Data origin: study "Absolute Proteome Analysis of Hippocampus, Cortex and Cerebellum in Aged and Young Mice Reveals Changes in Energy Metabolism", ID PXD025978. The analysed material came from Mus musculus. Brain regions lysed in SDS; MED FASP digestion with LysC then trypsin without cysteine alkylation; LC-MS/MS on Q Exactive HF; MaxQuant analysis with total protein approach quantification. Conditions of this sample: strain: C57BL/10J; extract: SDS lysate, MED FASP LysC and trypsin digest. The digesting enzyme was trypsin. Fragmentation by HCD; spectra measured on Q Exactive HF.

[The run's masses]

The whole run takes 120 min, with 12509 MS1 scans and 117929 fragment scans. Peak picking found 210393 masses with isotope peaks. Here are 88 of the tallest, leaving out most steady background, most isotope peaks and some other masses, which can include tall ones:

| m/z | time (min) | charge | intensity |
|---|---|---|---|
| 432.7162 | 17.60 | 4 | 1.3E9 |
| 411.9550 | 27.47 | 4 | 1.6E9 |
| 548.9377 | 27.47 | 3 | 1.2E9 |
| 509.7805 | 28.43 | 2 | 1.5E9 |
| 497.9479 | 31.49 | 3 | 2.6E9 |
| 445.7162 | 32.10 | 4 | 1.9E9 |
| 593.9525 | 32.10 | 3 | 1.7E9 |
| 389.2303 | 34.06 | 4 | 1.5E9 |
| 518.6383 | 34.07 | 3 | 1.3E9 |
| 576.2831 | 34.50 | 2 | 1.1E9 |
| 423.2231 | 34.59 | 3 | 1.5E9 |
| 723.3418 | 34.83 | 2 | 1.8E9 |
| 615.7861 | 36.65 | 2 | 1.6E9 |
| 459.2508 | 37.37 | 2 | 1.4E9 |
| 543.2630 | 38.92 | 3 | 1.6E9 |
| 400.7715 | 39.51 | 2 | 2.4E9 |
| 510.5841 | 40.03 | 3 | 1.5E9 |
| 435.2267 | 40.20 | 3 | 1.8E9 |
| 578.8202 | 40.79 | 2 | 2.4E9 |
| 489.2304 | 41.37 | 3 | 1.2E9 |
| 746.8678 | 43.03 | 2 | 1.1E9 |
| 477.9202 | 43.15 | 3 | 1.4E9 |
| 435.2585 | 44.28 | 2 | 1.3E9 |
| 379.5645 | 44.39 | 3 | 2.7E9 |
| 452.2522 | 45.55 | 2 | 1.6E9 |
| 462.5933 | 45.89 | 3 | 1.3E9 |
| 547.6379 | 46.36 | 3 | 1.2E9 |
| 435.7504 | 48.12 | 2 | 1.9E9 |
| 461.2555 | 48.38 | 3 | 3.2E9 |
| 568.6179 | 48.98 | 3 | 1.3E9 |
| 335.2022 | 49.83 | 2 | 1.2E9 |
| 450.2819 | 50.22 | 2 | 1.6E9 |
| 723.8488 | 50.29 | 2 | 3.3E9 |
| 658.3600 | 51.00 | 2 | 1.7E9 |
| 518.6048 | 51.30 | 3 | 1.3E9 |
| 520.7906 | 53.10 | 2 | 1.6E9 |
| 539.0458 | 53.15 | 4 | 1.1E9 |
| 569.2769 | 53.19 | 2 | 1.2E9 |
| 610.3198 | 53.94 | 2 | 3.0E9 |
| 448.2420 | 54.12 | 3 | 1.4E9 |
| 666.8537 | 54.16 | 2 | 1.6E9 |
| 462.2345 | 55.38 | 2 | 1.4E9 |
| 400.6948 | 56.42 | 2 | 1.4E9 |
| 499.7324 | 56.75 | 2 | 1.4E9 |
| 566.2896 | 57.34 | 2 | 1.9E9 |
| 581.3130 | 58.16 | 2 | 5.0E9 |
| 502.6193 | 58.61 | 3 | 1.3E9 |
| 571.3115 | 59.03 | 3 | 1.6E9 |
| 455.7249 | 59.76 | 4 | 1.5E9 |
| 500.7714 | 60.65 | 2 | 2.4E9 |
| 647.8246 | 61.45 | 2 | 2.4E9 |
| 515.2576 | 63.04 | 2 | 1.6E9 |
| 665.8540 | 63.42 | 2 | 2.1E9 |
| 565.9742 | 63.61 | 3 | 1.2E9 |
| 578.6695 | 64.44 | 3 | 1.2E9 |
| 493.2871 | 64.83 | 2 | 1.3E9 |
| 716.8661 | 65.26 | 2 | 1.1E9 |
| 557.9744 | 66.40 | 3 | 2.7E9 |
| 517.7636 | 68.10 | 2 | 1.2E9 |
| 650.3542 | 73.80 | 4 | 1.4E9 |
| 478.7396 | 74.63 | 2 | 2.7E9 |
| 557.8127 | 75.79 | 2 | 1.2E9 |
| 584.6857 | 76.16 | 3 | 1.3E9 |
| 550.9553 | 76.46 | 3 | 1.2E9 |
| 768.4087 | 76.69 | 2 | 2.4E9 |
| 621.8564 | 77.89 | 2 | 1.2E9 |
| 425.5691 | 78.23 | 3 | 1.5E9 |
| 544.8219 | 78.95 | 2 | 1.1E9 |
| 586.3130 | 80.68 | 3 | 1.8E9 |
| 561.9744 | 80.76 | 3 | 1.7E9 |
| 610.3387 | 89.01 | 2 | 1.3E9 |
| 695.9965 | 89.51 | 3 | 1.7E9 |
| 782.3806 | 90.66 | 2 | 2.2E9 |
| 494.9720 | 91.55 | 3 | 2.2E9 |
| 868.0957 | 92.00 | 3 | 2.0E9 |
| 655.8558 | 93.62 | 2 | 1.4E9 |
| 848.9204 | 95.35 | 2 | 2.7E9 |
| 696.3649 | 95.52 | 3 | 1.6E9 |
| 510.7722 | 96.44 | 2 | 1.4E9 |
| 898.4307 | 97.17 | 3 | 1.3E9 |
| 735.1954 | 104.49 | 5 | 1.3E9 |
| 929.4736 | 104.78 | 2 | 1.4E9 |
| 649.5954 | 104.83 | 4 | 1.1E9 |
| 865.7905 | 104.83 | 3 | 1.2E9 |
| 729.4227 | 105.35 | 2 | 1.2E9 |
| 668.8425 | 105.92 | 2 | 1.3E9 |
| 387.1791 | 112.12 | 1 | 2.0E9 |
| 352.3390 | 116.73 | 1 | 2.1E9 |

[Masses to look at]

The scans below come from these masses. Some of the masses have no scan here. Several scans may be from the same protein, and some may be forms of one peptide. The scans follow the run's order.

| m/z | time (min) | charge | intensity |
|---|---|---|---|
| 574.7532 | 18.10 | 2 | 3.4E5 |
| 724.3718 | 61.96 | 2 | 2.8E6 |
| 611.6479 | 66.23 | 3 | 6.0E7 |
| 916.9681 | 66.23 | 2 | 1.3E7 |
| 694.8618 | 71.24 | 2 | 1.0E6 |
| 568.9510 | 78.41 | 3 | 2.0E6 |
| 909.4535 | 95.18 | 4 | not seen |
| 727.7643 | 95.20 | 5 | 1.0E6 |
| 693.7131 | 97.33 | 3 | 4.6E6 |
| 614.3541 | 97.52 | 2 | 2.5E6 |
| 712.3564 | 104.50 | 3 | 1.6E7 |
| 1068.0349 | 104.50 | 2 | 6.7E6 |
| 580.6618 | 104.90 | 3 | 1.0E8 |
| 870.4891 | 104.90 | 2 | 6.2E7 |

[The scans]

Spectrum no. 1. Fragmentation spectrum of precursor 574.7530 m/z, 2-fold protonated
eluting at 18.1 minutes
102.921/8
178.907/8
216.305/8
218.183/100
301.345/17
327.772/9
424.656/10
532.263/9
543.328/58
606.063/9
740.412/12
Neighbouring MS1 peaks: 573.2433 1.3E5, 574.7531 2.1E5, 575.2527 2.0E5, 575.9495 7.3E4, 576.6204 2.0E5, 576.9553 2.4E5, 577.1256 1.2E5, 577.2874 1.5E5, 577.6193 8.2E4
Ion assignments: 543.33 = y(5)+
Top hit: DDNNM(+15.99)PVTAR
Posterior probability: 60%
Protein: Peroxiredoxin-6 (Prdx6, O08709), if the peptide is right

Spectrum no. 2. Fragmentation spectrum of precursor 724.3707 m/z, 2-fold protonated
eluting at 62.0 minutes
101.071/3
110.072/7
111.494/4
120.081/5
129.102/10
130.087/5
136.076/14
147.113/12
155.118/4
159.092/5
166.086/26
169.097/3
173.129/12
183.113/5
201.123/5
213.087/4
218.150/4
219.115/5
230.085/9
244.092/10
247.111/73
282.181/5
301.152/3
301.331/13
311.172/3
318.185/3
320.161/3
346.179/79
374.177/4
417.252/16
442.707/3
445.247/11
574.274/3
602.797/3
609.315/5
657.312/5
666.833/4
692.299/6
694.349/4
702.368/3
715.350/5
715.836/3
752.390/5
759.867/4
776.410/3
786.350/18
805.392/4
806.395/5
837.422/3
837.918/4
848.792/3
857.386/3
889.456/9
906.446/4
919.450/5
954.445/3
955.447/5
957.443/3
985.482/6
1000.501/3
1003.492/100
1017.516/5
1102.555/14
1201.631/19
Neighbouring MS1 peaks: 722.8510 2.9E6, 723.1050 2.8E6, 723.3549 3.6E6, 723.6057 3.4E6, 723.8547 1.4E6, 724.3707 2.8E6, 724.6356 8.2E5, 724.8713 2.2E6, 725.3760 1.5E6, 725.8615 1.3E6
Ion assignments: 147.11 = y(1)+ +K; 218.15 = y(2)+ +A; 805.39 = y(7)+; 906.45 = y(8)+ +T; 1003.49 = y(9)+ +P; 1102.56 = y(10)+ +V; 1201.63 = y(11)+ +V; 247.11 = b(2)+ +VM(+15.99); 346.18 = b(3)+ +V; 445.25 = b(4)+ +V; 129.10 = y(1)-H2O+; 130.09 = y(1)-NH3+; 201.12 = y(2)-NH3+; 985.48 = y(9)-H2O+; 183.11 = b(2)-CH4SO+; 282.18 = b(3)-CH4SO+; 219.12 = a(2)+; 318.19 = a(3)+; 417.25 = a(4)+; 657.31 = int. PTLSEE
Top hit: VM(+15.99)VVPTLSEEEAK
Posterior probability: 99%
Protein: Peroxiredoxin-6 (Prdx6, O08709)

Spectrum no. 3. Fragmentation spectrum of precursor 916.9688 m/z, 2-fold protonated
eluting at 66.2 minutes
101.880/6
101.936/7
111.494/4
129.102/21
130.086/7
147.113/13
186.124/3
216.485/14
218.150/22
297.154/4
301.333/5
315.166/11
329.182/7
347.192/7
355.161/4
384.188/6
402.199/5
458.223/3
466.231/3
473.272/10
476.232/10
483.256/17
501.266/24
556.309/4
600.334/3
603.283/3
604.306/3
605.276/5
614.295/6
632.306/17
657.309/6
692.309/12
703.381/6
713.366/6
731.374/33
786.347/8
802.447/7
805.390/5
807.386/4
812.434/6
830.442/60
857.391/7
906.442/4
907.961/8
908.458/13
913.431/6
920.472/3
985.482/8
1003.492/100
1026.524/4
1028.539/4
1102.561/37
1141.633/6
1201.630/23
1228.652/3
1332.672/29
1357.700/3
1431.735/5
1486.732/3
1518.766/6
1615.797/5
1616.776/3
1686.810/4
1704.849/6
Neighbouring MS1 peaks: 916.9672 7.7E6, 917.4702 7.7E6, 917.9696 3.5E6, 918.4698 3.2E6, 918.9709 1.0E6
Compared with scan 2, this peptide measures about 385.20 Da heavier. Recurring here: scan 2's y(1)+, y(2)+, y(7)+, y(8)+, y(9)+, y(10)+ and y(11)+. Moved by the same mass: scan 2's b(2)+ to 632.31 (b(6)+ here), b(3)+ to 731.37 (b(7)+ here), b(4)+ to 830.44 (b(8)+ here).
Ion assignments: 147.11 = y(1)+ +K; 218.15 = y(2)+ +A; 347.19 = y(3)+ +E; 476.23 = y(4)+ +E; 605.28 = y(5)+ +E; 692.31 = y(6)+ +S; 805.39 = y(7)+ +L; 906.44 = y(8)+ +T; 1003.49 = y(9)+ +P; 1102.56 = y(10)+ +V; 1201.63 = y(11)+ +V; 1332.67 = y(12)+ +M; 1431.74 = y(13)+ +V; 1518.77 = y(14)+ +S; 186.12 = b(2)+ +KG; 315.17 = b(3)+ +E; 402.20 = b(4)+ +S; 501.27 = b(5)+ +V; 632.31 = b(6)+ +M; 731.37 = b(7)+ +V; 830.44 = b(8)+ +V; 1028.54 = b(10)+ +PT; 1141.63 = b(11)+ +L; 1228.65 = b(12)+ +S; 1357.70 = b(13)+ +E; 1486.73 = b(14)+ +E; 1615.80 = b(15)+ +E; 1686.81 = b(16)+ +A; 129.10 = y(1)-H2O+; 130.09 = y(1)-NH3+; 329.18 = y(3)-H2O+; 458.22 = y(4)-H2O+; 985.48 = y(9)-H2O+; 297.15 = b(3)-H2O+; 384.19 = b(4)-H2O+; 483.26 = b(5)-H2O+; 614.30 = b(6)-H2O+; 713.37 = b(7)-H2O+; 812.43 = b(8)-H2O+; 473.27 = a(5)+; 703.38 = a(7)+; 802.45 = a(8)+; 907.96 = precursor-H2O++; 908.46 = precursor-NH3++; 657.31 = int. PTLSEE
Top hit: KGESVMVVPTLSEEEAK
Posterior probability: 99%
Protein: Peroxiredoxin-6 (Prdx6, O08709)

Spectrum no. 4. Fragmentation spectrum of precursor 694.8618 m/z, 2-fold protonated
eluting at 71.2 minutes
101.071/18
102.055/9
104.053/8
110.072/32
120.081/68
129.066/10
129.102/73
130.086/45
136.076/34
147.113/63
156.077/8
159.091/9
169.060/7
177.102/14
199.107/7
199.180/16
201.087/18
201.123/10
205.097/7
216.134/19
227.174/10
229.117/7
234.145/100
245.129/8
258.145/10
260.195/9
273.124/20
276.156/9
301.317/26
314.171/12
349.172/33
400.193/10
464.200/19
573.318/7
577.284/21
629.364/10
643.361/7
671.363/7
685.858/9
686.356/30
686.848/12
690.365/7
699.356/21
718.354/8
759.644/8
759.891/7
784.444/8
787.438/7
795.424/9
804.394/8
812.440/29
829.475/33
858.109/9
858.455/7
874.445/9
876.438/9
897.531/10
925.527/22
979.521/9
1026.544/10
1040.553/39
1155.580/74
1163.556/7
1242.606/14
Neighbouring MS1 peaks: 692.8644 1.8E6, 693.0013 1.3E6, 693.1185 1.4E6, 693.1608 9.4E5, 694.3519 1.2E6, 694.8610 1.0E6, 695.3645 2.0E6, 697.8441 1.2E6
Ion assignments: 147.11 = y(1)+ +K; 234.15 = y(2)+ +S; 349.17 = y(3)+ +D; 464.20 = y(4)+ +D; 577.28 = y(5)+ +L; 690.37 = y(6)+ +L; 876.44 = y(7)+ +W; 573.32 = y(9)++ +RL; 400.19 = b(3)+ +NER; 699.36 = b(5)+ +LW; 812.44 = b(6)+ +L; 925.53 = b(7)+ +L; 1040.55 = b(8)+ +D; 1155.58 = b(9)+ +D; 1242.61 = b(10)+ +S; 129.10 = y(1)-H2O+; 130.09 = y(1)-NH3+; 216.13 = y(2)-H2O+; 671.36 = a(5)+; 784.44 = a(6)+; 897.53 = a(7)+; 685.86 = precursor-H2O++; 199.18 = int. LL-CO; 201.12 = int. LD-CO; 227.17 = int. LL; 229.12 = int. LD; 102.06 = Imm-E; 159.09 = Imm-W
Top hit: NERLWLLDDSK
Posterior probability: 99%
Protein: SH2/SH3 adapter protein Nck1 (Nck1, Q99M51) (or a close relative)

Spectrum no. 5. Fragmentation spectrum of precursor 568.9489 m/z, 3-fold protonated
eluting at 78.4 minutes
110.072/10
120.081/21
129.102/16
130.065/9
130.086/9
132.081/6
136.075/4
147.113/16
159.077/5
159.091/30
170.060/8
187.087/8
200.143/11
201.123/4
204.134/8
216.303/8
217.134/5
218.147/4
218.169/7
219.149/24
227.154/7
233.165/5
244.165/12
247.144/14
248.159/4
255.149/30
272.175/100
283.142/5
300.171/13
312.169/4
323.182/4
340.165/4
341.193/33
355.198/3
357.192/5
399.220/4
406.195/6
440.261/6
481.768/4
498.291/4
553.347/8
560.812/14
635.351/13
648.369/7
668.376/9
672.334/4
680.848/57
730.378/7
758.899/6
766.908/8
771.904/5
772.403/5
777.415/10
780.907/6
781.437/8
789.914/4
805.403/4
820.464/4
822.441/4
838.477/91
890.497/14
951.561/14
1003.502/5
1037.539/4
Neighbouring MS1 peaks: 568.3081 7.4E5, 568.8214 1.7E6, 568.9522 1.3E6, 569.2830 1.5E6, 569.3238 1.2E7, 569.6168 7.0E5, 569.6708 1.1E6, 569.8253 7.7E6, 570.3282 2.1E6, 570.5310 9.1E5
Ion assignments: 147.11 = y(1)+ +K; 218.15 = y(2)+ +A; 805.40 = y(7)+; 1003.50 = y(9)+ +PT; 129.10 = y(1)-H2O+; 130.09 = y(1)-NH3+; 201.12 = y(2)-NH3+; 159.08 = a(2)+
Top hit: GESVMVVPTLSEEEAK
Posterior probability: 40%
Protein: Peroxiredoxin-6 (Prdx6, O08709), if the peptide is right

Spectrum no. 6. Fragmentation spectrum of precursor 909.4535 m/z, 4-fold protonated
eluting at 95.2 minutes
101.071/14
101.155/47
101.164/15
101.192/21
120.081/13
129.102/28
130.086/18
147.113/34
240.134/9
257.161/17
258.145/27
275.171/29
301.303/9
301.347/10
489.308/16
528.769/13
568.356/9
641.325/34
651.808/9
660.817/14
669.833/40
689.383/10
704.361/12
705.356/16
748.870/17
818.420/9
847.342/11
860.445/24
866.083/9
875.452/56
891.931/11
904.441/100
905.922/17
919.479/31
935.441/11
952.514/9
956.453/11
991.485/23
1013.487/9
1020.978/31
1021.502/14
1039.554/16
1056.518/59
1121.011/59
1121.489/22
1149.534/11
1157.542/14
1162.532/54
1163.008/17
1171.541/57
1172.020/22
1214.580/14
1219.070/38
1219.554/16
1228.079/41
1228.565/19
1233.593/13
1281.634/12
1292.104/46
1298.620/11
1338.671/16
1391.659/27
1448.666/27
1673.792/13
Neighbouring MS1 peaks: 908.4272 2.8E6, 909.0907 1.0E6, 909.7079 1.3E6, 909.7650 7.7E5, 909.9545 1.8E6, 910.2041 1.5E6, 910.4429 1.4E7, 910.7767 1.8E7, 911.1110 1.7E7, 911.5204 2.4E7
Ion assignments: 147.11 = y(1)+ +K; 875.45 = y(15)++; 704.36 = y(18)+++ +FVD; 1214.58 = y(21)++ +DDS; 1298.62 = y(23)++ +PA; 866.08 = y(23)+++; 568.36 = b(5)+; 952.51 = b(9)+; 1039.55 = b(10)+ +S; 129.10 = y(1)-H2O+; 130.09 = y(1)-NH3+; 818.42 = y(14)-NH3++; 120.08 = Imm-F
Top hit: RKPSVPDTASPADDSFVDPGERLYDLNMPAFVK
Posterior probability: 60%
Protein: SH2/SH3 adapter protein Nck1 (Nck1, Q99M51), if the peptide is right

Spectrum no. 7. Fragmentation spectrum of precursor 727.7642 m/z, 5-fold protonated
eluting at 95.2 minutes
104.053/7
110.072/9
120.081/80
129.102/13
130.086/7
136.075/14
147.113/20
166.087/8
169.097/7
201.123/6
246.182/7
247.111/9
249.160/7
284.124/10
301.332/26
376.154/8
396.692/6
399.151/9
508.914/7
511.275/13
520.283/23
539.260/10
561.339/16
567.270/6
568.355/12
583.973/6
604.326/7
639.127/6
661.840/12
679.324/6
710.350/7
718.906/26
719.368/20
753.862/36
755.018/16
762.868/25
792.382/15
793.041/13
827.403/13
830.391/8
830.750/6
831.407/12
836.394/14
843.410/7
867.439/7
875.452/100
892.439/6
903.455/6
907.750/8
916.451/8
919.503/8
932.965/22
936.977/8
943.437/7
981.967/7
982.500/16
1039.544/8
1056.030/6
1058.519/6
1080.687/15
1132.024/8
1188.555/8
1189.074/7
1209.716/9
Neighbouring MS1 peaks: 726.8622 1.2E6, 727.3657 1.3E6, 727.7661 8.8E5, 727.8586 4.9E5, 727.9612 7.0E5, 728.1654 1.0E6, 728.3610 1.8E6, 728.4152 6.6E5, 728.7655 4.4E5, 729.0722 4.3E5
Ion assignments: 147.11 = y(1)+ +K; 246.18 = y(2)+ +V; 561.34 = y(5)+ +PAF; 919.50 = y(8)+ +LNM; 875.45 = y(15)++; 583.97 = y(15)+++; 932.97 = y(16)++ +D; 982.50 = y(17)++ +V; 1056.03 = y(18)++ +F; 568.36 = b(5)+; 1039.54 = b(10)+; 520.28 = b(10)++; 604.33 = b(12)++ +PA; 661.84 = b(13)++ +D; 762.87 = b(15)++ +DS; 508.91 = b(15)+++; 836.39 = b(16)++ +F; 943.44 = b(18)++ +VD; 129.10 = y(1)-H2O+; 130.09 = y(1)-NH3+; 511.28 = b(10)-H2O++; 710.35 = b(14)-H2O++; 753.86 = b(15)-H2O++; 827.40 = b(16)-H2O++; 169.10 = int. PA; 284.12 = int. PAD; 399.15 = int. PADD; 104.05 = Imm-M; 120.08 = Imm-F; 136.08 = Imm-Y
Top hit: RKPSVPDTASPADDSFVDPGERLYDLNMPAFVK
Posterior probability: 90%
Protein: SH2/SH3 adapter protein Nck1 (Nck1, Q99M51)

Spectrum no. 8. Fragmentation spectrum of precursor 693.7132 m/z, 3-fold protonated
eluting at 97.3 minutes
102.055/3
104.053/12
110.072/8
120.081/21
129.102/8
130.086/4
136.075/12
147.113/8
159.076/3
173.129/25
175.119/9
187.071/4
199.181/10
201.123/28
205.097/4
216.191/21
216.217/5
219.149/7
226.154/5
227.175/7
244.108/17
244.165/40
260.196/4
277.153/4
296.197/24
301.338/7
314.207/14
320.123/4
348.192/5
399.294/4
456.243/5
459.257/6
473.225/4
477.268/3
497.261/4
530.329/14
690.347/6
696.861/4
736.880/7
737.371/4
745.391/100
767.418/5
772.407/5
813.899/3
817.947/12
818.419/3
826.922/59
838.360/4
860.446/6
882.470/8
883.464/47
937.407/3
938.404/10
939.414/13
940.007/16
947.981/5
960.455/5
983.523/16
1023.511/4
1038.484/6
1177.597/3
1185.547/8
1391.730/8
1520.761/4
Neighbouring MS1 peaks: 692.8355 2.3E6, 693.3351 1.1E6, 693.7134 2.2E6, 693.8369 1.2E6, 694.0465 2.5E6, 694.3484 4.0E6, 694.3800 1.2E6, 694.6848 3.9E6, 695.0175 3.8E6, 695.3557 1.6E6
Ion assignments: 175.12 = y(1)+ +R; 530.33 = y(4)+ +EIL; 696.86 = y(12)++; 745.39 = y(13)++ +P; 826.92 = y(14)++ +Y; 883.46 = y(15)++ +L; 940.01 = y(16)++ +I; 983.52 = y(17)++ +S; 201.12 = b(2)+ +LS; 314.21 = b(3)+ +I; 736.88 = y(13)-NH3++; 296.20 = b(3)-H2O+; 173.13 = a(2)+; 159.08 = int. TG; 199.18 = int. IL-CO; 227.18 = int. IL; 277.15 = int. LY; 477.27 = int. SILY; 102.06 = Imm-E; 120.08 = Imm-F; 136.08 = Imm-Y
Top hit: LSILYPATTGRNFDEILR
Posterior probability: 90%
Protein: Peroxiredoxin-6 (Prdx6, O08709)

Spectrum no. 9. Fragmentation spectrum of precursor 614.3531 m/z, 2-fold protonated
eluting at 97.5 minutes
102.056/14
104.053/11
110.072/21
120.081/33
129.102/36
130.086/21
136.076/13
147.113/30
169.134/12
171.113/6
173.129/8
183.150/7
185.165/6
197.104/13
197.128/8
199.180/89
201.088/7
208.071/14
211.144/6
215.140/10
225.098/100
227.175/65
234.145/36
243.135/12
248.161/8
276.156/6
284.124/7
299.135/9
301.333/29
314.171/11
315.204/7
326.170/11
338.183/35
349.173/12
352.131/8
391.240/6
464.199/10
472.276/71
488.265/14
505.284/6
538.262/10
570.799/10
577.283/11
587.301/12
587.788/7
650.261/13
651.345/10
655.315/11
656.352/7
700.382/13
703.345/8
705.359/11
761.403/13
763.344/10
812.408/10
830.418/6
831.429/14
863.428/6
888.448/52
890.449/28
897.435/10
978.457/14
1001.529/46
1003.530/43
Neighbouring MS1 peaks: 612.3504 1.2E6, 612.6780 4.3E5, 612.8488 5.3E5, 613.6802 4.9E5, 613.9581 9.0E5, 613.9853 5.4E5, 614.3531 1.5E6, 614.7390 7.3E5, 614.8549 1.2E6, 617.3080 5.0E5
Ion assignments: 147.11 = y(1)+ +K; 276.16 = y(2)+ +E; 472.28 = y(4)+ +PV; 587.30 = y(5)+ +D; 700.38 = y(6)+ +L; 831.43 = y(7)+ +M; 888.45 = y(8)+ +G; 1001.53 = y(9)+ +L; 227.18 = b(2)+ +IL; 129.10 = y(1)-H2O+; 130.09 = y(1)-NH3+; 199.18 = a(2)+; 326.17 = int. LDP; 102.06 = Imm-E; 104.05 = Imm-M
Top hit: ILLGMLDPVEK
Posterior probability: 99%
Protein: Peroxiredoxin-6 (Prdx6, O08709)

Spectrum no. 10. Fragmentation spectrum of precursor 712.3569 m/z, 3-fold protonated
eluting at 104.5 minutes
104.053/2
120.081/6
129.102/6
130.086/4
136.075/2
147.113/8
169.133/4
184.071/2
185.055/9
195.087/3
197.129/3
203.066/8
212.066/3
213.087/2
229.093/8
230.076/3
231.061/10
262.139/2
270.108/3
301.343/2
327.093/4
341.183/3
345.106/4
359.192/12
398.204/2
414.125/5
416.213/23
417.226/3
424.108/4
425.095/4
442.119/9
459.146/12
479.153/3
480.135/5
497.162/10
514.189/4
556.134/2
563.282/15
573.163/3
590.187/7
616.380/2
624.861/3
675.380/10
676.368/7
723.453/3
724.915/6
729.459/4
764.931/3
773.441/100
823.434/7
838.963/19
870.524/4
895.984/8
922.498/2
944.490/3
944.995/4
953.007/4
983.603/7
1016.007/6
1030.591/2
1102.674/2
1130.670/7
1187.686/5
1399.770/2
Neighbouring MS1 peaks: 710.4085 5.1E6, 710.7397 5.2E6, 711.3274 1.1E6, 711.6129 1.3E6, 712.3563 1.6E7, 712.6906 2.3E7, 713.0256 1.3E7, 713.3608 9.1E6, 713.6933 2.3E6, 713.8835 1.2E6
Ion assignments: 147.11 = y(1)+ +K; 262.14 = y(2)+ +D; 359.19 = y(3)+ +P; 416.21 = y(4)+ +G; 563.28 = y(5)+ +F; 676.37 = y(6)+ +I; 823.43 = y(7)+ +F; 922.50 = y(8)+ +V; 624.86 = y(11)++ +ARV; 675.38 = y(12)++ +T; 724.92 = y(13)++ +V; 773.44 = y(14)++ +P; 838.96 = y(15)++ +M; 895.98 = y(16)++ +N; 953.01 = y(17)++ +N; 231.06 = b(2)+ +DD; 345.11 = b(3)+ +N; 459.15 = b(4)+ +N; 590.19 = b(5)+ +M; 129.10 = y(1)-H2O+; 130.09 = y(1)-NH3+; 341.18 = y(3)-H2O+; 398.20 = y(4)-H2O+; 764.93 = y(14)-NH3++; 944.49 = y(17)-NH3++; 327.09 = b(3)-H2O+; 442.12 = b(4)-NH3+; 573.16 = b(5)-NH3+; 203.07 = a(2)+; 169.13 = int. PV-CO; 197.13 = int. PV; 213.09 = int. PD; 229.09 = int. NN; 230.08 = int. DN; 270.11 = int. GPD; 104.05 = Imm-M; 120.08 = Imm-F; 945.00 = y(17)-NH3++ isotope
Top hit: DDNNMPVTARVVFIFGPDK
Posterior probability: 99%
Protein: Peroxiredoxin-6 (Prdx6, O08709)

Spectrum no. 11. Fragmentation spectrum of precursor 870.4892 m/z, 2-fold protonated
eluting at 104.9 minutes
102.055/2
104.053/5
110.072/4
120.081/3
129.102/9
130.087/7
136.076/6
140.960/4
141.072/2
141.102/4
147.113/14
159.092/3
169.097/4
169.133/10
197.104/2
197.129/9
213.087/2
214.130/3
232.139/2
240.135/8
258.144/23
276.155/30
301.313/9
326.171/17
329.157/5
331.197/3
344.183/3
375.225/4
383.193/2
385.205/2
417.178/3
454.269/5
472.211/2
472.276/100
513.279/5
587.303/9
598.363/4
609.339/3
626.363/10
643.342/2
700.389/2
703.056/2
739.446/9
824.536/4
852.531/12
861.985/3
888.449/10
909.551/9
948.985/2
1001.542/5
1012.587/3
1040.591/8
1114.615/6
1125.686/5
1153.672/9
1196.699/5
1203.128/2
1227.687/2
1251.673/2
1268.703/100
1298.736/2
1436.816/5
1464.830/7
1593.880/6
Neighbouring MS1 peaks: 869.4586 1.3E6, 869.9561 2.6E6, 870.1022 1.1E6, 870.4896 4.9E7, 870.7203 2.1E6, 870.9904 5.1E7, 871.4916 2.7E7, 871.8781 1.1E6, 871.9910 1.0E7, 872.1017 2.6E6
Against scan 9, this peptide measures about 512.27 Da heavier. Recurring here: that scan's y(1)+, y(2)+, y(4)+, y(5)+, y(6)+, y(8)+ and y(9)+. Moved by the same mass: that scan's b(2)+ to 739.45 (b(7)+ here).
Ion assignments: 147.11 = y(1)+ +K; 276.16 = y(2)+ +E; 375.23 = y(3)+ +V; 472.28 = y(4)+ +P; 587.30 = y(5)+ +D; 700.39 = y(6)+ +L; 888.45 = y(8)+ +GM; 1001.54 = y(9)+ +L; 1114.62 = y(10)+ +L; 1298.74 = y(12)+ +AI; 214.13 = b(2)+ +GR; 329.16 = b(3)+ +D; 513.28 = b(5)+ +LA; 626.36 = b(6)+ +I; 739.45 = b(7)+ +L; 852.53 = b(8)+ +L; 909.55 = b(9)+ +G; 1040.59 = b(10)+ +M; 1153.67 = b(11)+ +L; 1268.70 = b(12)+ +D; 1464.83 = b(14)+ +PV; 1593.88 = b(15)+ +E; 129.10 = y(1)-H2O+; 130.09 = y(1)-NH3+; 258.14 = y(2)-H2O+; 454.27 = y(4)-H2O+; 197.10 = b(2)-NH3+; 609.34 = b(6)-NH3+; 1251.67 = b(12)-NH3+; 598.36 = a(6)+; 824.54 = a(8)+; 1125.69 = a(11)+; 169.13 = int. PV-CO; 197.13 = int. PV; 213.09 = int. DP; 326.17 = int. LDP; 417.18 = int. GMLD; 102.06 = Imm-E; 104.05 = Imm-M
Top hit: GRDLAILLGMLDPVEK
Posterior probability: 99%
Protein: Peroxiredoxin-6 (Prdx6, O08709)

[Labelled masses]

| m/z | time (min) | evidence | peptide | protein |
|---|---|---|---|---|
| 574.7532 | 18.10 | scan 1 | DDNNM(+15.99)PVTAR (uncertain) | Prdx6, if the peptide is right |
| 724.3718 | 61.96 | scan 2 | VM(+15.99)VVPTLSEEEAK | Prdx6 |
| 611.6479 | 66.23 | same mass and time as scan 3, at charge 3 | KGESVMVVPTLSEEEAK | Prdx6 |
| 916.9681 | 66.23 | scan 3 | KGESVMVVPTLSEEEAK | Prdx6 |
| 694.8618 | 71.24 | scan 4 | NERLWLLDDSK | Nck1 (or a close relative) |
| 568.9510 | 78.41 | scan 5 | GESVMVVPTLSEEEAK (only a guess) | Prdx6, if the peptide is right |
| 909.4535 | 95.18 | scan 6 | RKPSVPDTASPADDSFVDPGERLYDLNMPAFVK (uncertain) | Nck1, if the peptide is right |
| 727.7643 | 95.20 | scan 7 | RKPSVPDTASPADDSFVDPGERLYDLNMPAFVK | Nck1 |
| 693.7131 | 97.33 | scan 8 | LSILYPATTGRNFDEILR | Prdx6 |
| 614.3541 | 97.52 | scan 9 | ILLGMLDPVEK | Prdx6 |
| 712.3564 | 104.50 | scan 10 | DDNNMPVTARVVFIFGPDK | Prdx6 |
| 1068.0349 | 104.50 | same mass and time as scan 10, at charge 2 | DDNNMPVTARVVFIFGPDK | Prdx6 |
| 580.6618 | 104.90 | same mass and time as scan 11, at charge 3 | GRDLAILLGMLDPVEK | Prdx6 |
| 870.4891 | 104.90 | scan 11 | GRDLAILLGMLDPVEK | Prdx6 |

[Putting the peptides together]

- Scans 2, 3, 8, 9, 10 and 11: 6 peptides of Peroxiredoxin-6 (Prdx6, O08709). These scans cover residues 107-141, 145-162 and 183-199 of its 224 residues. Scans 1 and 5 may belong here too.
- Scans 4 and 7: 2 peptides of SH2/SH3 adapter protein Nck1 (Nck1, Q99M51). These scans cover residues 26-36 and 82-114 of its 377 residues. 1 of the peptides could also come from a close relative. Scan 6 may belong here too.